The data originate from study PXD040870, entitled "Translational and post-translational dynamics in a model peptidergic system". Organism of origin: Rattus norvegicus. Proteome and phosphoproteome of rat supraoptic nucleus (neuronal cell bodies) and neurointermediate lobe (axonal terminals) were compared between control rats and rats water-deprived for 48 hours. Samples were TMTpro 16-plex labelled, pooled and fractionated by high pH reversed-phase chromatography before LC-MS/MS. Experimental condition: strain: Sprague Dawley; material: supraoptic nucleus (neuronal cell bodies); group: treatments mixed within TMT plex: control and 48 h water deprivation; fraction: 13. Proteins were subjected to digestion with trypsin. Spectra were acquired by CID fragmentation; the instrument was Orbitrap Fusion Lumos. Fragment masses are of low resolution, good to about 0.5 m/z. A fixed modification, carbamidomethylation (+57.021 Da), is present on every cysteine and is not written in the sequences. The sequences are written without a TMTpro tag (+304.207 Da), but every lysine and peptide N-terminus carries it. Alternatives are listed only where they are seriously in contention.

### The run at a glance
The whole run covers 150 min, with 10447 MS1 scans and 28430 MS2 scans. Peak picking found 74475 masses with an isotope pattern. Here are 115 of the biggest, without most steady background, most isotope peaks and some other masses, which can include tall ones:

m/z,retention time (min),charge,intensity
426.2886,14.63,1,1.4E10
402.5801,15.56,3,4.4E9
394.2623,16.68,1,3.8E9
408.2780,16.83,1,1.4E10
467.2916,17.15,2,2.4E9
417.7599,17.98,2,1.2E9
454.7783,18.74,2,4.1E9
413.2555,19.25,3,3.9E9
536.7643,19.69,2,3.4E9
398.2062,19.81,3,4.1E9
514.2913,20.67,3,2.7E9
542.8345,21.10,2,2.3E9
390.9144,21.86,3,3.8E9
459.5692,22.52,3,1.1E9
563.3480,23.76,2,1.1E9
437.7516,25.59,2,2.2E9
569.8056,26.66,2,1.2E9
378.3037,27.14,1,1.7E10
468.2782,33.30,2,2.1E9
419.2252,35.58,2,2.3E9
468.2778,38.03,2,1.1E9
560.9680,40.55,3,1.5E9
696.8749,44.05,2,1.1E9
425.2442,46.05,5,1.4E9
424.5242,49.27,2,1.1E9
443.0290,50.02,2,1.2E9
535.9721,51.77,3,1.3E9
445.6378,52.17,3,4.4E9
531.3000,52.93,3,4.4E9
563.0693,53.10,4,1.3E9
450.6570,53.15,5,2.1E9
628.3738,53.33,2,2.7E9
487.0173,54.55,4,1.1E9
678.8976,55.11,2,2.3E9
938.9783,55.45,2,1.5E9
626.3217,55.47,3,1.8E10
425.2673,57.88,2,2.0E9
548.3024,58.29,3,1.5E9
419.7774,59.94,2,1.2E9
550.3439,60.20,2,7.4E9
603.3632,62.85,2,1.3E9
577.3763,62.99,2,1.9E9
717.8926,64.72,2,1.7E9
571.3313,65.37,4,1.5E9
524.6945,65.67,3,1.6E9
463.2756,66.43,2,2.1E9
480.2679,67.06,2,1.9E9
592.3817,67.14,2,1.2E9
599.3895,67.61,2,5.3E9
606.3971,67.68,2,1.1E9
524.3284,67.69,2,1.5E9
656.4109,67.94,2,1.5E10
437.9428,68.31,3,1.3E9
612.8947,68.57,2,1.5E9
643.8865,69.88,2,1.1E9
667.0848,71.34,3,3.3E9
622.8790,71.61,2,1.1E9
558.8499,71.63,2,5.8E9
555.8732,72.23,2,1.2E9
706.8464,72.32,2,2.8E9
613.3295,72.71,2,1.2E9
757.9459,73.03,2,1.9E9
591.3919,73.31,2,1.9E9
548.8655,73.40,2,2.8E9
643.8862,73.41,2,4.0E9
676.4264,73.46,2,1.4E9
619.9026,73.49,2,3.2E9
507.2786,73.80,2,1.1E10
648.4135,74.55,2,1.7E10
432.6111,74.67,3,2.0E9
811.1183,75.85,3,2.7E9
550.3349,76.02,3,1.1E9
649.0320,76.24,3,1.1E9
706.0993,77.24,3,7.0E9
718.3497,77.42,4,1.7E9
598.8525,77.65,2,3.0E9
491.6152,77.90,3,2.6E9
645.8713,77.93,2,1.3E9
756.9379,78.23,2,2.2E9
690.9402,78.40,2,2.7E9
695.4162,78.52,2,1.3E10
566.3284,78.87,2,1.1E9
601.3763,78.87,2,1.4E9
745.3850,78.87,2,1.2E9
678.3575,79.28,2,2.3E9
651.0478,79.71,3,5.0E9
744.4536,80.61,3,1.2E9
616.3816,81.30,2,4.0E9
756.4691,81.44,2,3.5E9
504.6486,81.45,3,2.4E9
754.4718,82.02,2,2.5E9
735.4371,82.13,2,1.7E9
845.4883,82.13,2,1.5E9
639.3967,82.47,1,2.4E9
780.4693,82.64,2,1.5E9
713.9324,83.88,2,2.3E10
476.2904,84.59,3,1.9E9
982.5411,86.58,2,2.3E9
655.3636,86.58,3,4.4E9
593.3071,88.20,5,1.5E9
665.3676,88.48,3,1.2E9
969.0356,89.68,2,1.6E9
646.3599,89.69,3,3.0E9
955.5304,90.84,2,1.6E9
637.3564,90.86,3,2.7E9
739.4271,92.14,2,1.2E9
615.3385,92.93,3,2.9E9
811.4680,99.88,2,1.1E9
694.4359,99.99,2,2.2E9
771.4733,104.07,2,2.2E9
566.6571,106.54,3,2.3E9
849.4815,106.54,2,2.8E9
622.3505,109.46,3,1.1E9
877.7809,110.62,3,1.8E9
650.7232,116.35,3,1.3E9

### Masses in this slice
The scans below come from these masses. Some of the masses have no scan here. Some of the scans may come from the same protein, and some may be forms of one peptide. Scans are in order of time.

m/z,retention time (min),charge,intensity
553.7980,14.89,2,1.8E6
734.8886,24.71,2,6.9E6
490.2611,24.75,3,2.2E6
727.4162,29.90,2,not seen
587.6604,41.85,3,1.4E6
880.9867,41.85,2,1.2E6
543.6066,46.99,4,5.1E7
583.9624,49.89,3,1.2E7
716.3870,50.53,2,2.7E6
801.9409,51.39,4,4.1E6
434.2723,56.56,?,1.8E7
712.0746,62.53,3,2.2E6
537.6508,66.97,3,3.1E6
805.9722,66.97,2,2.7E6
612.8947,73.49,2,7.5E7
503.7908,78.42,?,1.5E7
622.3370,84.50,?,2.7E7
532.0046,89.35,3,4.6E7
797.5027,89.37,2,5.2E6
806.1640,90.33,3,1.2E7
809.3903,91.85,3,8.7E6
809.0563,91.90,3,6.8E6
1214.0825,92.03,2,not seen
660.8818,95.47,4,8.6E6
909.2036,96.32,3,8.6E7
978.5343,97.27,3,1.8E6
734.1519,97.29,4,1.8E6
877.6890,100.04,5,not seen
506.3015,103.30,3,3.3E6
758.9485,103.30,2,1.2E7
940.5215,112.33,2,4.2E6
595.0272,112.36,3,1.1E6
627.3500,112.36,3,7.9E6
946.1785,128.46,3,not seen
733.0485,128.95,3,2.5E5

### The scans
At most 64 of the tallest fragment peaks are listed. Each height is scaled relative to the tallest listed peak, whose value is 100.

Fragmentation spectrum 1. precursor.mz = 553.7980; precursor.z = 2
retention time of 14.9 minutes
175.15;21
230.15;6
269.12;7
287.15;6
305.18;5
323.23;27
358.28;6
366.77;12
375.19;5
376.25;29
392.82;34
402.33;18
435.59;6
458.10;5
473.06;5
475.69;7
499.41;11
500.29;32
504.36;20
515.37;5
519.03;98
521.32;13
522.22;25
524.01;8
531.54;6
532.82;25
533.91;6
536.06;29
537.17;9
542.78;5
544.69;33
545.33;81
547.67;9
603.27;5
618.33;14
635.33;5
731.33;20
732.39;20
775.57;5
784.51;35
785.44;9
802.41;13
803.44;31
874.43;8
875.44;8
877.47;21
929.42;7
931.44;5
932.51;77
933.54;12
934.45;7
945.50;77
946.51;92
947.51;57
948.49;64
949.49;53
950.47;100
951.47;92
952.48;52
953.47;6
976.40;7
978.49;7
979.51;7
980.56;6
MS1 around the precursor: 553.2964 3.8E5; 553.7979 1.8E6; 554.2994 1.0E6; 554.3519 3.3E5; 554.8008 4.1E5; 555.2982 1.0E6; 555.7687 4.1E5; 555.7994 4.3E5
Likeliest peptide: AQNNAER 0.99
From: Small ribosomal subunit protein mS39 (Ptcd3, A0A8I6ANU2)
Identified fragments: y1 (175.15), y2-NH3 (287.15), y3-NH3 (358.28), y3 (375.19), b1 (376.25), b2 (504.36), precursor-H2O 2+ (544.69), y5 (603.27), b3 (618.33), y6 (731.33), b5 (803.44), b6 (932.51), b6 13C (933.54)

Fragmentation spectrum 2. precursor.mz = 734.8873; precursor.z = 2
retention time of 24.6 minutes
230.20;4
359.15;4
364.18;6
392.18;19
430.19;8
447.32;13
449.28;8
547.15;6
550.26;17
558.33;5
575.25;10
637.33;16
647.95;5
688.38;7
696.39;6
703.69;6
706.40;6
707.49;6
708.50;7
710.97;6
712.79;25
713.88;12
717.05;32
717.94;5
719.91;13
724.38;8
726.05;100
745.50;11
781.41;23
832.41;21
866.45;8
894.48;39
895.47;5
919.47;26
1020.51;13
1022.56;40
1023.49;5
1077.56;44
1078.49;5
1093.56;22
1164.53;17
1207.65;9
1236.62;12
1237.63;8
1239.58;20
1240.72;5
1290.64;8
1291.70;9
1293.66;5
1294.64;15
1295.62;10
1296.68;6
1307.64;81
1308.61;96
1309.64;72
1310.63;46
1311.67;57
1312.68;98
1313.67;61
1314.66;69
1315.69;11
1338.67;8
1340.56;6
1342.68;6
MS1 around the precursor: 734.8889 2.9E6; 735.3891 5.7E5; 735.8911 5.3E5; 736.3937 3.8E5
Likeliest peptide: SGTSSGLQANSR 0.99
From: Caprin family member 2 (Caprin2, A0ABK0M449)
Identified fragments: y3-NH3 (359.15), b1 (392.18), y4-NH3 (430.19), y4 (447.32), b2 (449.28), b3 (550.26), y5-NH3 (558.33), y5 (575.25), b4 (637.33), y6 (688.38), a5 (696.39), b5-H2O (706.40), b5 (724.38), precursor-H2O 2+ (726.05), y7 (745.50), b6 (781.41), y8 (832.41), a7 (866.45), b7 (894.48), b7 13C (895.47), y9 (919.47), y10 (1020.51), b8 (1022.56), b8 13C (1023.49), y11 (1077.56), y11 13C (1078.49), b9 (1093.56), b10 (1207.65), b11 (1294.64), b11 13C (1295.62)

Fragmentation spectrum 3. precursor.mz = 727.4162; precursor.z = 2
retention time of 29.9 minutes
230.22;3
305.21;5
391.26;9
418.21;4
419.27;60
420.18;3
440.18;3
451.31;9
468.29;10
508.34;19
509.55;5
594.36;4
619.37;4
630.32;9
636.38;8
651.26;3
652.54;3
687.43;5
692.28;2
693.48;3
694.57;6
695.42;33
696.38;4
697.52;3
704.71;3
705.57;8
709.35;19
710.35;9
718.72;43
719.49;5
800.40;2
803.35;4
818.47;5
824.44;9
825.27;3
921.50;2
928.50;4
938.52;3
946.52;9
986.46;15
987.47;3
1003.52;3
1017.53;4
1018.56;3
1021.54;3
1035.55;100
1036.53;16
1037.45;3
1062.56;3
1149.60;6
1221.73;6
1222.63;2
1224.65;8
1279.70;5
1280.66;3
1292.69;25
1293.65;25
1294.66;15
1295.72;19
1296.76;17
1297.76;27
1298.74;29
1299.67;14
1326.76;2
Likeliest peptide: NPNTSQGK 0.99
From: Zinc transporter ZIP6 (Slc39a6, Q4V887)
Identified fragments: a1 (391.26), b1 (419.27), b1 13C (420.18), y1 (451.31), y2 (508.34), y3-NH3 (619.37), b3 (630.32), y3 (636.38), precursor-H2O 2+ (718.72), b5-H2O (800.40), b5 (818.47), y5 (824.44), y5 13C (825.27), y6-NH3 (921.50), b6-H2O (928.50), y6 (938.52), b6 (946.52), b7-NH3 (986.46), b7-NH3 13C (987.47), b7 (1003.52), y7-H2O (1017.53), y7 (1035.55), y7 13C (1036.53)

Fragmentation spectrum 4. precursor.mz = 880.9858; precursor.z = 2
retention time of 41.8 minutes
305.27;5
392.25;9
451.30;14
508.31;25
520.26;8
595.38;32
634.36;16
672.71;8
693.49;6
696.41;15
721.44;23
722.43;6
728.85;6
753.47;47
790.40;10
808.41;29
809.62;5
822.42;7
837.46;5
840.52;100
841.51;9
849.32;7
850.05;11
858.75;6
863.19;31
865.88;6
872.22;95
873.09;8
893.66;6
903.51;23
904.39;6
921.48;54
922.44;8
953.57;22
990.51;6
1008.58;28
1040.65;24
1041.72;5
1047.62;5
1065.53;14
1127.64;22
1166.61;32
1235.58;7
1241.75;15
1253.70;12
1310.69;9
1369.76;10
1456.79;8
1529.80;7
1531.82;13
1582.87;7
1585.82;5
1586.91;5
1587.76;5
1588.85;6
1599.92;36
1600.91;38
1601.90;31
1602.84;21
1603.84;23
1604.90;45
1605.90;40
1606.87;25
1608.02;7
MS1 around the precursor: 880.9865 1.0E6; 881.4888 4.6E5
Likeliest peptide: SQNSSISGTSGK 0.99
From: Stonin-2 (Ston2, D4AB66)
Identified fragments: b1 (392.25), y1 (451.30), y2 (508.31), b2 (520.26), y3 (595.38), b3 (634.36), a4 (693.49), y4 (696.41), b4 (721.44), b4 13C (722.43), y5 (753.47), b5-H2O (790.40), b5 (808.41), y6-H2O (822.42), y6 (840.52), y6 13C (841.51), precursor-H2O 2+ (872.22), b6-H2O (903.51), b6 (921.48), b6 13C (922.44), y7 (953.57), b7-H2O (990.51), b7 (1008.58), y8 (1040.65), y8 13C (1041.72), b8-H2O (1047.62), b8 (1065.53), y9 (1127.64), b9 (1166.61), b10-H2O (1235.58), y10 (1241.75), b10 (1253.70), b11 (1310.69), y11 (1369.76)

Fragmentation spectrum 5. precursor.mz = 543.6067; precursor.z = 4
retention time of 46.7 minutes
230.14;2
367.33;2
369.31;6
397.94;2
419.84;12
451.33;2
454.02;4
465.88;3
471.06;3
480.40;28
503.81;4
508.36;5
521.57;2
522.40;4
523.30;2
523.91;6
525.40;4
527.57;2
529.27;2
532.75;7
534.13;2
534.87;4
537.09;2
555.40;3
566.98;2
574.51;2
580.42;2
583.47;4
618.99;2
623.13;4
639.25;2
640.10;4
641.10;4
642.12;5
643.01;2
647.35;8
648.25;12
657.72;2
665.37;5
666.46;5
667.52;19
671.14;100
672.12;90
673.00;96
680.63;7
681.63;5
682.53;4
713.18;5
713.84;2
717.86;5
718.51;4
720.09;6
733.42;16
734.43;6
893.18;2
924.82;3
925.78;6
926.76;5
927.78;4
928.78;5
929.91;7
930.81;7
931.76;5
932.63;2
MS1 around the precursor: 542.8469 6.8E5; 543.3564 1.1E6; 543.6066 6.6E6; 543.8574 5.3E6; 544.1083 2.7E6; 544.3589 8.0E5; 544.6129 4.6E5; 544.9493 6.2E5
Likeliest peptide: KTPAKPQGK 0.90
From: Heterochromatin protein 1-binding protein 3 (Hp1bp3, Q6P747)
Identified fragments: y4 2+ (367.33), b2 2+ (419.84), y1 (451.33), b5 3+ (480.40), y2 (508.36), y5 2+ (583.47), y7 2+ (667.52), b5 2+ (720.09), y4 (733.42), y4 13C (734.43)

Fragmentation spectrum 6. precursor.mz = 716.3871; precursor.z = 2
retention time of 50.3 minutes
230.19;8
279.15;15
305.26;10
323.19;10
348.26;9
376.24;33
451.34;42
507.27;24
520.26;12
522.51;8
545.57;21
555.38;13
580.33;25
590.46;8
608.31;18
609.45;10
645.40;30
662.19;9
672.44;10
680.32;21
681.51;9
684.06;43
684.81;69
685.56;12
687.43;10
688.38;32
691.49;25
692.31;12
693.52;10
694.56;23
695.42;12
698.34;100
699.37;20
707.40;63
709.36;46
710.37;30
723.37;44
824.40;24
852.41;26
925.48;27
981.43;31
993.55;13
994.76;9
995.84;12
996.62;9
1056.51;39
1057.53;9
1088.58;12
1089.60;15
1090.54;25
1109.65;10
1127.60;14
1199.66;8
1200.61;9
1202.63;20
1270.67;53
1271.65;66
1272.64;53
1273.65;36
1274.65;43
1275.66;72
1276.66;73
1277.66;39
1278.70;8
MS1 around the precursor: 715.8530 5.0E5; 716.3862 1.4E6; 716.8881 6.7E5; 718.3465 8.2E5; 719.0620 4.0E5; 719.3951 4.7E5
Likeliest peptide: AMTDEEK 0.99
From: AH receptor-interacting protein (Aip, Q5FWY5)
Identified fragments: a1 (348.26), b1 (376.24), y1 (451.34), b2 (507.27), y2 or a3 (580.33), b3 (608.31), y3-H2O (691.49), y3-H2O 13C (692.31), precursor-H2O 2+ (707.40), y3 (709.36), b4 (723.37), y4 (824.40), b5 (852.41), y5 (925.48), b6 (981.43), y6 (1056.51), y6 13C (1057.53)

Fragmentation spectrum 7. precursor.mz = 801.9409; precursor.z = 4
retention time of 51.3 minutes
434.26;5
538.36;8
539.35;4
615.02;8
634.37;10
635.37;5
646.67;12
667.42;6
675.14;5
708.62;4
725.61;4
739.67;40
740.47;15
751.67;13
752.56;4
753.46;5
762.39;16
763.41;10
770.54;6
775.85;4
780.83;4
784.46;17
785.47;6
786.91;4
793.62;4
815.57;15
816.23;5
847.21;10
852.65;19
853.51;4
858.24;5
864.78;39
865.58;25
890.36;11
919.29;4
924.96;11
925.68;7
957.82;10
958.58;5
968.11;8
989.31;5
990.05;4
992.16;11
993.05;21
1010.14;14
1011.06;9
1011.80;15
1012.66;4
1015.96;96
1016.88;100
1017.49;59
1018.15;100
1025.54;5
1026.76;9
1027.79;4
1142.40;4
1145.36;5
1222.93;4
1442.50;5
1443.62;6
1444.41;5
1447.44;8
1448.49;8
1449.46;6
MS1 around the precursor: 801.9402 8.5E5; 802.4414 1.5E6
Likeliest peptide: EAEQPKGEPESGEKEESK 0.99
From: Heterochromatin protein 1-binding protein 3 (Hp1bp3, Q6P747)
Identified fragments: y2 (538.36), y2 13C (539.35), y5 2+ (615.02), b3 (634.37), b3 13C (635.37), b6 2+ (646.67), y3 (667.42), b7 2+ (675.14), b8 2+ (739.67), y8 2+ (751.67), b4 (762.39), b4 13C (763.41), y9 2+ (816.23), b15 3+ (847.21), b10 2+ (852.65), y10 2+ (864.78), b12 2+ or y17 3+ (924.96), y12 2+ (957.82), b13 2+ (989.31)

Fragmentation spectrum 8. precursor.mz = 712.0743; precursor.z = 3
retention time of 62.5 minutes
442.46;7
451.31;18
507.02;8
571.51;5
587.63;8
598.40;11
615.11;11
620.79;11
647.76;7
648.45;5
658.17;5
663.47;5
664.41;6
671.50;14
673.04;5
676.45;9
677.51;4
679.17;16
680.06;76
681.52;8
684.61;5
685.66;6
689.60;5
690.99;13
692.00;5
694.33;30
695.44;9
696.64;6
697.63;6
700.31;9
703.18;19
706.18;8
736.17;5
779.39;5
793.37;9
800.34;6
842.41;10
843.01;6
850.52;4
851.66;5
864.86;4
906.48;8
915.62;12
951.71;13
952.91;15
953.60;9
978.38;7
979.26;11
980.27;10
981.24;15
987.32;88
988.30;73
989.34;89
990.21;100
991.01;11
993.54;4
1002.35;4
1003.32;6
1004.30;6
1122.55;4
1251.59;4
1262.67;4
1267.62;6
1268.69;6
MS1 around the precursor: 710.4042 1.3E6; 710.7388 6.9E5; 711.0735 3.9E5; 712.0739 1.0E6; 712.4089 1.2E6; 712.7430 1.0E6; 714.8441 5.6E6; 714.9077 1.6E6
Likeliest peptide: TEEELSEEKK 0.90
From: F-actin monooxygenase (Mical3, A0A8I6A4K7)
Identified fragments: y1 (451.31), y3 2+ (507.02), y5 2+ (615.11), b3 (664.41), y6 2+ (671.50), y7 2+ (736.17), b4 (793.37), b9 2+ (842.41), b5 (906.48), b6 (993.54), b7 (1122.55), b8 (1251.59)

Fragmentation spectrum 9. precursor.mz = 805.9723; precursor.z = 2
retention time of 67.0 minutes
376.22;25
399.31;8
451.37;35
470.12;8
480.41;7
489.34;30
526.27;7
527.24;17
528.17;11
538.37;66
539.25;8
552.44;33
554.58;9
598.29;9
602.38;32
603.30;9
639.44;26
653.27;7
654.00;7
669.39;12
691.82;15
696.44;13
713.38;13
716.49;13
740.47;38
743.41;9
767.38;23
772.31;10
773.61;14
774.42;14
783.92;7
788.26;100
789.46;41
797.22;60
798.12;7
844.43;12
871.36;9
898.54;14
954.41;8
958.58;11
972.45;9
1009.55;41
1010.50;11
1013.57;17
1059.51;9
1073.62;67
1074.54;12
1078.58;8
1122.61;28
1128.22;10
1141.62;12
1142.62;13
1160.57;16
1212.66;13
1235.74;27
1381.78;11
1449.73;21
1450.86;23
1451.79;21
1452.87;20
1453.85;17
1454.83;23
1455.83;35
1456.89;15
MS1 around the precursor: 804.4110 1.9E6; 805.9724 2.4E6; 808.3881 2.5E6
Likeliest peptide: ALLNQNDSK 0.99
From: Elongation factor G, mitochondrial (Gfm1, Q07803)
Identified fragments: b1 (376.22), y1 (451.37), b2 (489.34), y2 (538.37), y2 13C (539.25), b3 (602.38), b3 13C (603.30), y3 (653.27), b4 (716.49), y4 (767.38), precursor-H2O 2+ (797.22), b5 (844.43), b6 (958.58), y6 (1009.55), y6 13C (1010.50), b7 (1073.62), b7 13C (1074.54), y7 (1122.61), b8-H2O (1142.62), b8 (1160.57), y8 (1235.74)

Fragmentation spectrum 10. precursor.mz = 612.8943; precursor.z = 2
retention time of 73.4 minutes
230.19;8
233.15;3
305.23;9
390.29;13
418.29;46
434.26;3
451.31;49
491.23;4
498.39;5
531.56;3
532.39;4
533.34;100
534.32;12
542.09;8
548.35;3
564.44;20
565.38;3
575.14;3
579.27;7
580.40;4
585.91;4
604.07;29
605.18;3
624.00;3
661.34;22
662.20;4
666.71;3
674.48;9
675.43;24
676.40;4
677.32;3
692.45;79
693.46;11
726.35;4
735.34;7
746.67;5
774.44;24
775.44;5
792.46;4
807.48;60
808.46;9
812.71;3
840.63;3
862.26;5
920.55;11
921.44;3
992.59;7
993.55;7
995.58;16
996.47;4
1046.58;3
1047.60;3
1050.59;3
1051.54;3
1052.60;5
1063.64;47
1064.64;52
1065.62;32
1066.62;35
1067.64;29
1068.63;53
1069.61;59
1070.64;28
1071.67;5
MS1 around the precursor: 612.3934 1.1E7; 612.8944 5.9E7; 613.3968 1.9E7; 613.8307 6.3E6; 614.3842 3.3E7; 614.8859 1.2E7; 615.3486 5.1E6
Likeliest peptide: no reliable match

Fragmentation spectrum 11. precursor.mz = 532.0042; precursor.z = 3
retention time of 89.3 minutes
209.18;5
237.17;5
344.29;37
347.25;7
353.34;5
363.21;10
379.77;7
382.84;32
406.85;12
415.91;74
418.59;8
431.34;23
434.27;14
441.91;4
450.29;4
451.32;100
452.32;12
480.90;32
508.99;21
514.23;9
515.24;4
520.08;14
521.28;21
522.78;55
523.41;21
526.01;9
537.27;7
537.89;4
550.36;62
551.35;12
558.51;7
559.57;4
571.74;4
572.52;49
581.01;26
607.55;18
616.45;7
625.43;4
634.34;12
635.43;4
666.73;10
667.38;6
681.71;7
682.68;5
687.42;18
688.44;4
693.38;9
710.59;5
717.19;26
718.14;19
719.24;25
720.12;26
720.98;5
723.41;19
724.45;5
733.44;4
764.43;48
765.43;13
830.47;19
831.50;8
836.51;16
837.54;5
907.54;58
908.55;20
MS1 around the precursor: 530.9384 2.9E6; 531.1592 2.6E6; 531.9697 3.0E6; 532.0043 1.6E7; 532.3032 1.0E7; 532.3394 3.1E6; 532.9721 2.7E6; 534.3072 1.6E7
Likeliest peptide: LFTGLAHVK 0.98
From: Lambda-crystallin homolog (Cryl1, Q811X6)
Identified fragments: y3 2+ or y7 3+ (344.29), b4-H2O 2+ (353.34), y4 2+ (379.77), y1-NH3 (434.27), y1 (451.32), y1 13C (452.32), b7 2+ (522.78), precursor-H2O 3+ (526.01), a2 (537.27), y2 (550.36), y2 13C (551.35), b8 2+ (572.52), y3 (687.42), y3 13C (688.44), b4 (723.41), b4 13C (724.45), b5 (836.51), b5 13C (837.54), b6 (907.54), b6 13C (908.55)

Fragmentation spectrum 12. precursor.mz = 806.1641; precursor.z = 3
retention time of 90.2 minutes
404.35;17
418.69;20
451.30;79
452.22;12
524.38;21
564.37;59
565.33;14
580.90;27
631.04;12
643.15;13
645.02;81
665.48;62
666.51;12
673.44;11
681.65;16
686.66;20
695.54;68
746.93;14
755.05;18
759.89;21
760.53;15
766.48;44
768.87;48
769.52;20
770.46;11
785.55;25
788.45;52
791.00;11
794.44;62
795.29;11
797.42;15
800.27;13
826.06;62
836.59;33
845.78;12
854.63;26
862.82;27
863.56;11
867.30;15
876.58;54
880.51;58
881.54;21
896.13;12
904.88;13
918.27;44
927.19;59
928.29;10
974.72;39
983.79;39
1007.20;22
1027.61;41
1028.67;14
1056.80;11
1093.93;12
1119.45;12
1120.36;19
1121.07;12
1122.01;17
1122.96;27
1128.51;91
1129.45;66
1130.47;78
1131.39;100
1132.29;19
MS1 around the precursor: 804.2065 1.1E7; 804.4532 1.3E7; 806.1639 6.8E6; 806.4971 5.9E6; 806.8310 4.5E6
Likeliest peptide: VKPNLQTFNTTLK 0.99
From: Small ribosomal subunit protein mS39 (Ptcd3, A0A8I6ANU2)
Identified fragments: b1 (404.35), y1 (451.30), y1 13C (452.22), b4 2+ (524.38), y2 (564.37), y2 13C (565.33), b5 2+ (580.90), b6 2+ (645.02), y3 (665.48), y3 13C (666.51), b7 2+ (695.54), y4 (766.48), b8 2+ (768.87), y11 2+ (791.00), precursor-H2O 3+ (800.27), b9 2+ (826.06), b2 (836.59), b10 2+ (876.58), y5 (880.51), y5 13C (881.54), b11 2+ (927.19), b12-H2O 2+ (974.72), b12 2+ (983.79), y12 2+ (1007.20), y6 (1027.61), y6 13C (1028.67), y7 (1128.51), y7 13C (1129.45)

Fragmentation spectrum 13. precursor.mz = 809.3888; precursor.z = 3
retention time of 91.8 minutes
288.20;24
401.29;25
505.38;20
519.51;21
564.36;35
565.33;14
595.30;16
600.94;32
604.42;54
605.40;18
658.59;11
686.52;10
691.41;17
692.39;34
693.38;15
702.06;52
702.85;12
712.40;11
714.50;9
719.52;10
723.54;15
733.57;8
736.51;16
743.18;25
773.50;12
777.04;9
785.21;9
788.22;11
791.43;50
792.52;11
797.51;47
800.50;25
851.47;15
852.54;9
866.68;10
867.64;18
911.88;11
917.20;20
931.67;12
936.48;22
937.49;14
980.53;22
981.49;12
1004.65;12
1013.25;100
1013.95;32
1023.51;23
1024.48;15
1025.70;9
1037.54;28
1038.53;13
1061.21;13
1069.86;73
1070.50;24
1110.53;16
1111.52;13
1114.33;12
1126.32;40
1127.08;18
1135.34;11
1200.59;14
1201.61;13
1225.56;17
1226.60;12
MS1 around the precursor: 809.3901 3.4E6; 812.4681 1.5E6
Likeliest peptide: TVVSCEGYDSSEDQYILR via the M+1 peak 0.55; TVVSCEGYDSSEDQ(+0.98)YILR 0.45
Deamidation and a 13C precursor both add about 1 Da.
From: Store-operated calcium entry-associated regulatory factor (Saraf, Q6AYN2)
Identified fragments (best match): y2 (288.20), y3 (401.29), b2 (505.38), y4 (564.36), y4 13C (565.33), b8 2+ (600.94), b3 (604.42), b3 13C (605.40), b9 2+ (658.59), b4 (691.41), y5 (692.39), y5 13C (693.38), b10 2+ (702.06), y12 2+ (723.54), b11-H2O 2+ (736.51), b5 (851.47), b5 13C (852.54), b13 2+ or y14 2+ (867.64), y15 2+ (911.88), b14 2+ (931.67), y7 (936.48), y7 13C (937.49), b6 (980.53), b6 13C (981.49), b15 2+ (1013.25), y8 (1023.51), y8 13C (1024.48), b7 (1037.54), b7 13C (1038.53), b16 2+ (1069.86), y9 (1110.53), y9 13C (1111.52), b17 2+ (1126.32), b8 (1200.59), b8 13C (1201.61), y10 (1225.56), y10 13C (1226.60)

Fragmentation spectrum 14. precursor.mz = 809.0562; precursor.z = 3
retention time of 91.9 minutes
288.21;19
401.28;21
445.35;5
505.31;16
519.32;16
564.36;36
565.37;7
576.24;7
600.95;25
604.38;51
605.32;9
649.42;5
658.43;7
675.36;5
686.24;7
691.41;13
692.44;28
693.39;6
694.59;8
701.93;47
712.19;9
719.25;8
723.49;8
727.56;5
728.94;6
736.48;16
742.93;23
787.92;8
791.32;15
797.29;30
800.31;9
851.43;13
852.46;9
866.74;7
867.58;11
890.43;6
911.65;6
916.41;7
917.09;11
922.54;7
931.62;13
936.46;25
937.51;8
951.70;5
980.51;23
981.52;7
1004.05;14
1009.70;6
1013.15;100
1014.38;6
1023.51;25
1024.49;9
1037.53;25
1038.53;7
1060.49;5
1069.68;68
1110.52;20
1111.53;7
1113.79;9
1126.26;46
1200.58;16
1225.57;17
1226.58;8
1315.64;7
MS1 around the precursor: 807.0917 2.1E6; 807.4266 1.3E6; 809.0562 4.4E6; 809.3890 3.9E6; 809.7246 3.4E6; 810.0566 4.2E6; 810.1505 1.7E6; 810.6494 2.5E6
Likeliest peptide: TVVSCEGYDSSEDQYILR 0.99
From: Store-operated calcium entry-associated regulatory factor (Saraf, Q6AYN2)
Identified fragments: y2 (288.21), y3 (401.28), b2 (505.31), b7 2+ (519.32), y4 (564.36), y4 13C (565.37), b8 2+ (600.95), b3 (604.38), b3 13C (605.32), b9-H2O 2+ (649.42), b9 2+ (658.43), y5-NH3 (675.36), b4 (691.41), y5 (692.44), y5 13C (693.39), b10 2+ (701.93), y12 2+ (723.49), b11-H2O 2+ (736.48), y13 2+ (787.92), b5 (851.43), b5 13C (852.46), b13 2+ (867.58), y15 2+ (911.65), b14-H2O 2+ (922.54), b14 2+ (931.62), y7 (936.46), y7 13C (937.51), b6 (980.51), b6 13C (981.52), b15-H2O 2+ (1004.05), b15 2+ (1013.15), y8 (1023.51), y8 13C (1024.49), b7 (1037.53), b7 13C (1038.53), b16-H2O 2+ (1060.49), b16 2+ (1069.68), y9 (1110.52), y9 13C (1111.53), b17 2+ (1126.26), b8 (1200.58), y10 (1225.57), y10 13C (1226.58), b9 (1315.64)

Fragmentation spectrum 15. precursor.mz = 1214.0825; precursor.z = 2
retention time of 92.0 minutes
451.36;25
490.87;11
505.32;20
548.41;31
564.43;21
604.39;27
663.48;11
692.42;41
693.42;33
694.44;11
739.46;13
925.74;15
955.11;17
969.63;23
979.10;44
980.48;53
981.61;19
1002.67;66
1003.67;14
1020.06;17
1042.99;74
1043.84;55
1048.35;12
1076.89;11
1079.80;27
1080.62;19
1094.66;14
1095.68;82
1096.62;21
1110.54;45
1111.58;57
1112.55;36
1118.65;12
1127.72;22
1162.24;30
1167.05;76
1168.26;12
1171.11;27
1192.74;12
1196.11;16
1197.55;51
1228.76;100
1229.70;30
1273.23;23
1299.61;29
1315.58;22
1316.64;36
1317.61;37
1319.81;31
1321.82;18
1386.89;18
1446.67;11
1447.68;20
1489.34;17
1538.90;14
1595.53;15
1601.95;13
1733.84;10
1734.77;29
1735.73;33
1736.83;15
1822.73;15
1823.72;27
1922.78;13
Likeliest peptide: TVVSCEGYDSSEDQYILR via the M+2 peak 0.80; TVVSCEGYDSSEDQ(+0.98)YILR via the M+1 peak 0.10
Deamidation and a 13C precursor both add about 1 Da.
From: Store-operated calcium entry-associated regulatory factor (Saraf, Q6AYN2)
Identified fragments (best match): b2 (505.32), y4 (564.43), b3 (604.39), a4 (663.48), y5 (692.42), b6 (980.48), b6 13C (981.61), y9 (1110.54), b9 (1315.58), b13 (1733.84), y14 (1734.77), y14 13C (1735.73)

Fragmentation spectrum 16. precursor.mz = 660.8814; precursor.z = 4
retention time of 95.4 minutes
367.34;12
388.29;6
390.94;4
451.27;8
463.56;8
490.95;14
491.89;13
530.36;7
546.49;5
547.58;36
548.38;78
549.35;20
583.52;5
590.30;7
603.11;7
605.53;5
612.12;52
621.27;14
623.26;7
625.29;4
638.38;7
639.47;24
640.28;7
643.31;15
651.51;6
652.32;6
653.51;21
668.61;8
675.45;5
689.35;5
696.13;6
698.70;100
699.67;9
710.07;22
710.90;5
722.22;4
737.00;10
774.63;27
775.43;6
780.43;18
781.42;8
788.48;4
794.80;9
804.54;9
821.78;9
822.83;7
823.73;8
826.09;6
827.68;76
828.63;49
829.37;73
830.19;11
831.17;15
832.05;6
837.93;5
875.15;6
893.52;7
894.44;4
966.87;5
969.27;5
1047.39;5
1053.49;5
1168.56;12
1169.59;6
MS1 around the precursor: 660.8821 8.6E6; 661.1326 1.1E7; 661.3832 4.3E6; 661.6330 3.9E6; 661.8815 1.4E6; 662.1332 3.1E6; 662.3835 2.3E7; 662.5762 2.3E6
Likeliest peptide: AFQELCDHLELKPK 0.99
From: F-actin monooxygenase (Mical3, A0A8I6A4K7)
Identified fragments: y1 (451.27), y3 2+ (490.95), y4 2+ (547.58), y2 (548.38), y2 13C (549.35), y5 2+ (612.12), y10 3+ (621.27), b3 (651.51), b8 2+ (653.51), y6 2+ (668.61), b12 3+ (698.70), b9 2+ (710.07), y7 2+ (737.00), b10 2+ (774.63), b4 (780.43), b4 13C (781.42), y8 2+ (794.80), b11 2+ (831.17), b5 (893.52), b5 13C (894.44), b6 (1053.49), b7 (1168.56), b7 13C (1169.59)

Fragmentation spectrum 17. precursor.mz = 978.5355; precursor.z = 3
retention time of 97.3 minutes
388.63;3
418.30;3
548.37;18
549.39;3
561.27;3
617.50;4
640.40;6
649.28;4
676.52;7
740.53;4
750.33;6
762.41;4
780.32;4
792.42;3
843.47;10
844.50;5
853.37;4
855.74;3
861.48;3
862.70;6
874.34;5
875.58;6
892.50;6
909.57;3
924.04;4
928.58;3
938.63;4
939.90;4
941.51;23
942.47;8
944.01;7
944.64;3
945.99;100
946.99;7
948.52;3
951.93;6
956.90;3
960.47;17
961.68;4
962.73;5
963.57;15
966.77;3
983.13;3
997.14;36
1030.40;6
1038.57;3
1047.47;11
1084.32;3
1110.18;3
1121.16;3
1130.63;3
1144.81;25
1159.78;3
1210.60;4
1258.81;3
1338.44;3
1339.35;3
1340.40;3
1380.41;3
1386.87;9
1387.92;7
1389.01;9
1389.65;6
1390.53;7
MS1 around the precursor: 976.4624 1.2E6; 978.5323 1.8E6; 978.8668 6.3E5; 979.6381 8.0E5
Likeliest peptide: QQISMAPVSQWKPES(+79.97)PK 0.98
From: Caprin family member 2 (Caprin2, A0ABK0M449)
Identified fragments: y2 (548.37), y2 13C (549.39), b2 (561.27), y3-H3PO4 (617.50), y5-H3PO4 (843.47), b5 (892.50), y5 (941.51), y5 13C (942.47), precursor-H3PO4 3+ (945.99), b6 (963.57), b12 2+ (997.14), b14 2+ (1110.18), y14 2+ (1130.63), b15-H3PO4 2+ (1144.81), b8 (1159.78)

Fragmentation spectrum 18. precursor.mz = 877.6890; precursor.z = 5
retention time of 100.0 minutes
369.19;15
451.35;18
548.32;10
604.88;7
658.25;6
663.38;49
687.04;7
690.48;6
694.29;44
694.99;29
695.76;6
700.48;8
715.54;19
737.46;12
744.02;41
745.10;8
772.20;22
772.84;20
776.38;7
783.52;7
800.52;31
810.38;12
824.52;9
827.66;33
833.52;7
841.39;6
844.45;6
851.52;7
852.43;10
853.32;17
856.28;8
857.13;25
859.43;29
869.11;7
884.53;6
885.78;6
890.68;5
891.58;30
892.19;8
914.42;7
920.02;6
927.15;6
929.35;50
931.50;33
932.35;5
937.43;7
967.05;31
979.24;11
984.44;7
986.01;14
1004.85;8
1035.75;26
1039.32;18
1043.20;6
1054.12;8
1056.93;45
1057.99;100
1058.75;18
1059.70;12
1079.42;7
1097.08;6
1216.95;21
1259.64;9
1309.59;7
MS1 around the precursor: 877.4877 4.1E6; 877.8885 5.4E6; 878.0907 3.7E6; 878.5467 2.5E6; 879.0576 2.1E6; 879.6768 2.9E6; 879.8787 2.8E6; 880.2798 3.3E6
Likeliest peptide: KPSTGEGGGWSDKDLEDILGGGGYKPDK 0.99
From: CD99 antigen-like protein 2 (Cd99l4, A0ABK0LJB7)
Identified fragments: b1 2+ (369.19), y1 (451.35), y2-H2O or y4 2+ (548.32), b6 2+ (604.88), y3 (663.38), y7 2+ (687.04), b9 2+ (690.48), y8 2+ (715.54), b1 (737.46), y9 2+ (744.02), b10 2+ (783.52), y10 2+ (800.52), b15 3+ (810.38), b16 3+ (853.32), y11 2+ (857.13), b12 2+ (884.53), b17 3+ (891.58), b18 3+ (929.35), b19 3+ (967.05), y13 2+ (979.24), b20 3+ (986.01), y14 2+ (1035.75), y27 3+ (1216.95), y16 2+ (1309.59)

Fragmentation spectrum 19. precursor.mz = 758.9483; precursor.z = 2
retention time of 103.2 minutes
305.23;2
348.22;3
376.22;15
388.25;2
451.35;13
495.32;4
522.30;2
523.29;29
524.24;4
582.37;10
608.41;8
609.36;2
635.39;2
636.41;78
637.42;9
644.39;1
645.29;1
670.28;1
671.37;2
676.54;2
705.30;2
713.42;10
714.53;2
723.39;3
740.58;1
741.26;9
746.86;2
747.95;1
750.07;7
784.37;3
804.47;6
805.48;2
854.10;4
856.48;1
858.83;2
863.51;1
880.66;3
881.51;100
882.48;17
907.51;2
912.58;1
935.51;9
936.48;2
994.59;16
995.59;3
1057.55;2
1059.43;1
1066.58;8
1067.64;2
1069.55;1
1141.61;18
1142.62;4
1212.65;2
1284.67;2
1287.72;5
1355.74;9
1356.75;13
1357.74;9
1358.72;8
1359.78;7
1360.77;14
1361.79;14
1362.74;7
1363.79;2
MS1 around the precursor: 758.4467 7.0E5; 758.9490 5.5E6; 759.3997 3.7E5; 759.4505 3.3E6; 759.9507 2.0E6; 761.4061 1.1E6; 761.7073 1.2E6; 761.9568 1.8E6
Likeliest peptide: AFLPAMMK 0.99
From: Estradiol 17-beta-dehydrogenase 11 (Hsd17b11, Q6AYS8)
Identified fragments: a1 (348.22), b1 (376.22), y1 (451.35), a2 (495.32), b2 (523.29), b2 13C (524.24), y2 (582.37), a3 (608.41), b3 (636.41), b3 13C (637.42), y3 (713.42), y3 13C (714.53), precursor-H2O 2+ (750.07), y4 (784.37), b5 (804.47), b5 13C (805.48), y5 (881.51), y5 13C (882.48), b6 (935.51), b6 13C (936.48), y6 (994.59), y6 13C (995.59), b7 (1066.58), b7 13C (1067.64), y7 (1141.61), y7 13C (1142.62)

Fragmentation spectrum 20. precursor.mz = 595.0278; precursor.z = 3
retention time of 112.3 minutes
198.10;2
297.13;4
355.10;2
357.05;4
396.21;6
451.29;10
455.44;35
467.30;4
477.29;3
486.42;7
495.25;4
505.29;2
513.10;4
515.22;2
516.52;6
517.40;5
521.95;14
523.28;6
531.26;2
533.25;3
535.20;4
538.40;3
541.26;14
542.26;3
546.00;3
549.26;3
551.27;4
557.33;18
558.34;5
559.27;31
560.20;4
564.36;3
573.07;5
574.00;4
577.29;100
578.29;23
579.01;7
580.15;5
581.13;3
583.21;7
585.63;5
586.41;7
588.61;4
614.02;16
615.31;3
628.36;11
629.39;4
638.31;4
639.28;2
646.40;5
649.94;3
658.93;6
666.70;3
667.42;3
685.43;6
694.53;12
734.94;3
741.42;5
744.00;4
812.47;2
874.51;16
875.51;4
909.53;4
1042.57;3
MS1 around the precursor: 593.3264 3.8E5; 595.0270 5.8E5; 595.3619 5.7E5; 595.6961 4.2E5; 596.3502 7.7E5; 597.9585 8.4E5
Likeliest peptide: VLELDPALAPVVSR 0.99
From: AH receptor-interacting protein (Aip, Q5FWY5)
Identified fragments: y9 2+ (455.44), b7 2+ (521.95), y5 (557.33), y5 13C (558.34), b9 2+ (614.02), y6 (628.36), y6 13C (629.39), b3 (646.40), y8 (812.47), b5 (874.51), b5 13C (875.51), y9 (909.53), b7 (1042.57)

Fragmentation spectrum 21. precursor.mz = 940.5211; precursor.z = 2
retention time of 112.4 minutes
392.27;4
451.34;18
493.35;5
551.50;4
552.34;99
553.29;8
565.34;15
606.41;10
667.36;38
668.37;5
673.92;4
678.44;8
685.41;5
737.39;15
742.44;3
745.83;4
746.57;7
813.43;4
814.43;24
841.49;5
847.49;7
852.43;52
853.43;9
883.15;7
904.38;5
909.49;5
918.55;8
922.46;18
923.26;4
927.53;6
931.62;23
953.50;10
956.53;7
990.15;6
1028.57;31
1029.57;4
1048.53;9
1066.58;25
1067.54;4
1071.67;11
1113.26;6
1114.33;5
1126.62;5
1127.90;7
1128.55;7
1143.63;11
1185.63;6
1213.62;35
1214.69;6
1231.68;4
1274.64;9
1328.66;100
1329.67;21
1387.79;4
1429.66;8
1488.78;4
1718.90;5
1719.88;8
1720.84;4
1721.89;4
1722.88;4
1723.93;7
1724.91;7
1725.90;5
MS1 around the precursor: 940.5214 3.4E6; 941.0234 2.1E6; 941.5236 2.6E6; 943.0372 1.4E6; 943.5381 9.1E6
Likeliest peptide: STLMDTLFN(+0.98)TK 0.99
From: Septin-11 (Septin11, B3GNI6)
Identified fragments: b1 (392.27), y1 (451.34), b2 (493.35), y2 (552.34), y2 13C (553.29), b3 (606.41), y3 (667.36), y3 13C (668.37), b4 (737.39), y4 (814.43), b5 (852.43), b5 13C (853.43), y5-H2O (909.49), y5 (927.53), precursor-H2O 2+ (931.62), b6 (953.50), y6 (1028.57), y6 13C (1029.57), b7-H2O (1048.53), b7 (1066.58), b7 13C (1067.54), y7-NH3 (1126.62), y7 (1143.63), a8 (1185.63), b8 (1213.62), b8 13C (1214.69), y8 (1274.64), b9 (1328.66), b9 13C (1329.67), y9 (1387.79), b10 (1429.66), y10 (1488.78)

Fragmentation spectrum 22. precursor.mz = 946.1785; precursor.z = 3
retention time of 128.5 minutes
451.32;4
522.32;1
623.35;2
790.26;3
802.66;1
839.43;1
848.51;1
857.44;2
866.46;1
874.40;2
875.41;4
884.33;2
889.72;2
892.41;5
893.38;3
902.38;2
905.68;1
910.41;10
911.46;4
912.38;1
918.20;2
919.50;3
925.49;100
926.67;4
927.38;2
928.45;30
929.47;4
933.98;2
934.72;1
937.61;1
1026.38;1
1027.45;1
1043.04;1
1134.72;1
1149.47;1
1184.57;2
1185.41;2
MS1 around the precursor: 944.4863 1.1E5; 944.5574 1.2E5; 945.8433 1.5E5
Likeliest peptide: no confident match

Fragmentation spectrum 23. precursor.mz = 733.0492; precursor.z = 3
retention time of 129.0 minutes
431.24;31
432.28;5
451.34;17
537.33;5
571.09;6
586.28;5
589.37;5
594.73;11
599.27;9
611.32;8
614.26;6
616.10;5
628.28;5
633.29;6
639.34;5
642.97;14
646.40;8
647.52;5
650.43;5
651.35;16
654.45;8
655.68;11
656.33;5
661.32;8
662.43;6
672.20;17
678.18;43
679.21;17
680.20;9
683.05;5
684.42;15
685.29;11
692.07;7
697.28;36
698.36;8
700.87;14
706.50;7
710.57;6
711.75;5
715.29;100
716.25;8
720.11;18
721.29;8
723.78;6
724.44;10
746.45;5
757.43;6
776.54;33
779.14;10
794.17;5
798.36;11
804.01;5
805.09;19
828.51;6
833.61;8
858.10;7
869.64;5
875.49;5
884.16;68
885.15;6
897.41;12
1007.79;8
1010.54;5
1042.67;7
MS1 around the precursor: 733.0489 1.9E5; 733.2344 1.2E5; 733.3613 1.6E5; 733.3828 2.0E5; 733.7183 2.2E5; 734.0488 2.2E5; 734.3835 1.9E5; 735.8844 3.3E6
Likeliest peptide: FGQAATMEGIGAIGGTPPAF 0.60
From: Non-POU domain-containing octamer-binding protein (Nono, Q5FVM4), if the peptide is right
Identified fragments: y4 (431.24), y4 13C (432.28), y6 (589.37), y7-H2O (628.28), y7 (646.40), b10 2+ (655.68), b11 2+ (684.42), b12 2+ (720.11), b13 2+ (776.54), b14 2+ (805.09), b16 2+ (884.16)

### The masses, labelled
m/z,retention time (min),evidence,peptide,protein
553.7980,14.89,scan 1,AQNNAER,Ptcd3
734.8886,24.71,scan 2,SGTSSGLQANSR,Caprin2
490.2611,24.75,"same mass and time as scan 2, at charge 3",SGTSSGLQANSR,Caprin2
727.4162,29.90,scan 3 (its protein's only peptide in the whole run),NPNTSQGK,Slc39a6 (rests on one peptide)
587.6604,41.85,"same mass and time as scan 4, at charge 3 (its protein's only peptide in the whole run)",SQNSSISGTSGK,Ston2 (rests on one peptide)
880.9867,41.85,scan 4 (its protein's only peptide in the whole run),SQNSSISGTSGK,Ston2 (rests on one peptide)
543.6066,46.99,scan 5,KTPAKPQGK,Hp1bp3
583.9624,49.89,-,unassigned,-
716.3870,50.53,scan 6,AMTDEEK,Aip
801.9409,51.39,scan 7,EAEQPKGEPESGEKEESK,Hp1bp3
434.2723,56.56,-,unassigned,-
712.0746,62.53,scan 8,TEEELSEEKK,Mical3
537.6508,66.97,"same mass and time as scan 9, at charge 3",ALLNQNDSK,Gfm1
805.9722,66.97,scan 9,ALLNQNDSK,Gfm1
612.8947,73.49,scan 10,unassigned,-
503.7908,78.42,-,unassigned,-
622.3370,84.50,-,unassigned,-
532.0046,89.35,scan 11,LFTGLAHVK,Cryl1
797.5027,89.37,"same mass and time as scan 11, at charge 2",LFTGLAHVK,Cryl1
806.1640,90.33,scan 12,VKPNLQTFNTTLK,Ptcd3
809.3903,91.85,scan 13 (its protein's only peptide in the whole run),TVVSCEGYDSSEDQYILR via the M+1 peak (uncertain),Saraf (rests on one peptide)
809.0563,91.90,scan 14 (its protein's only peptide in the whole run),TVVSCEGYDSSEDQYILR,Saraf (rests on one peptide)
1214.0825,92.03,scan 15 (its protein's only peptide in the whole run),TVVSCEGYDSSEDQYILR via the M+2 peak (uncertain),Saraf (rests on one peptide)
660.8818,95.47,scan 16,AFQELCDHLELKPK,Mical3
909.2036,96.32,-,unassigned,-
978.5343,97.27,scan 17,QQISMAPVSQWKPES(+79.97)PK,Caprin2
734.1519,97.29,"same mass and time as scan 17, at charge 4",QQISMAPVSQWKPES(+79.97)PK,Caprin2
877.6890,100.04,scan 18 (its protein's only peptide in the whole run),KPSTGEGGGWSDKDLEDILGGGGYKPDK,Cd99l4 (rests on one peptide)
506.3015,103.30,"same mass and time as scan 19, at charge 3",AFLPAMMK,Hsd17b11
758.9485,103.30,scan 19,AFLPAMMK,Hsd17b11
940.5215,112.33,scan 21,STLMDTLFN(+0.98)TK,Septin11
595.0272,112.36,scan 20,VLELDPALAPVVSR,Aip
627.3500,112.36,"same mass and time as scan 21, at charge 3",STLMDTLFN(+0.98)TK,Septin11
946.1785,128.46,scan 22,unassigned,-
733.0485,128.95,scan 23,FGQAATMEGIGAIGGTPPAF (uncertain),"Nono, if the peptide is right"

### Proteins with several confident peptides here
- Scans 1 and 12: 2 peptides of Small ribosomal subunit protein mS39 (Ptcd3, A0A8I6ANU2). These scans cover residues 263-269 and 351-363 of its 747 residues.
- Scans 2 and 17: 2 peptides of Caprin family member 2 (Caprin2, A0ABK0M449). These scans cover residues 460-476 and 919-930 of its 1119 residues.
- Scans 5 and 7: 2 peptides of Heterochromatin protein 1-binding protein 3 (Hp1bp3, Q6P747). These scans cover residues 92-109 and 459-467 of its 553 residues.
- Scans 6 and 20: 2 peptides of AH receptor-interacting protein (Aip, Q5FWY5). These scans cover residues 169-175 and 291-304 of its 330 residues.
- Scans 8 and 16: 2 peptides of F-actin monooxygenase (Mical3, A0A8I6A4K7). These scans cover residues 31-44 and 2144-2153 of its 2200 residues.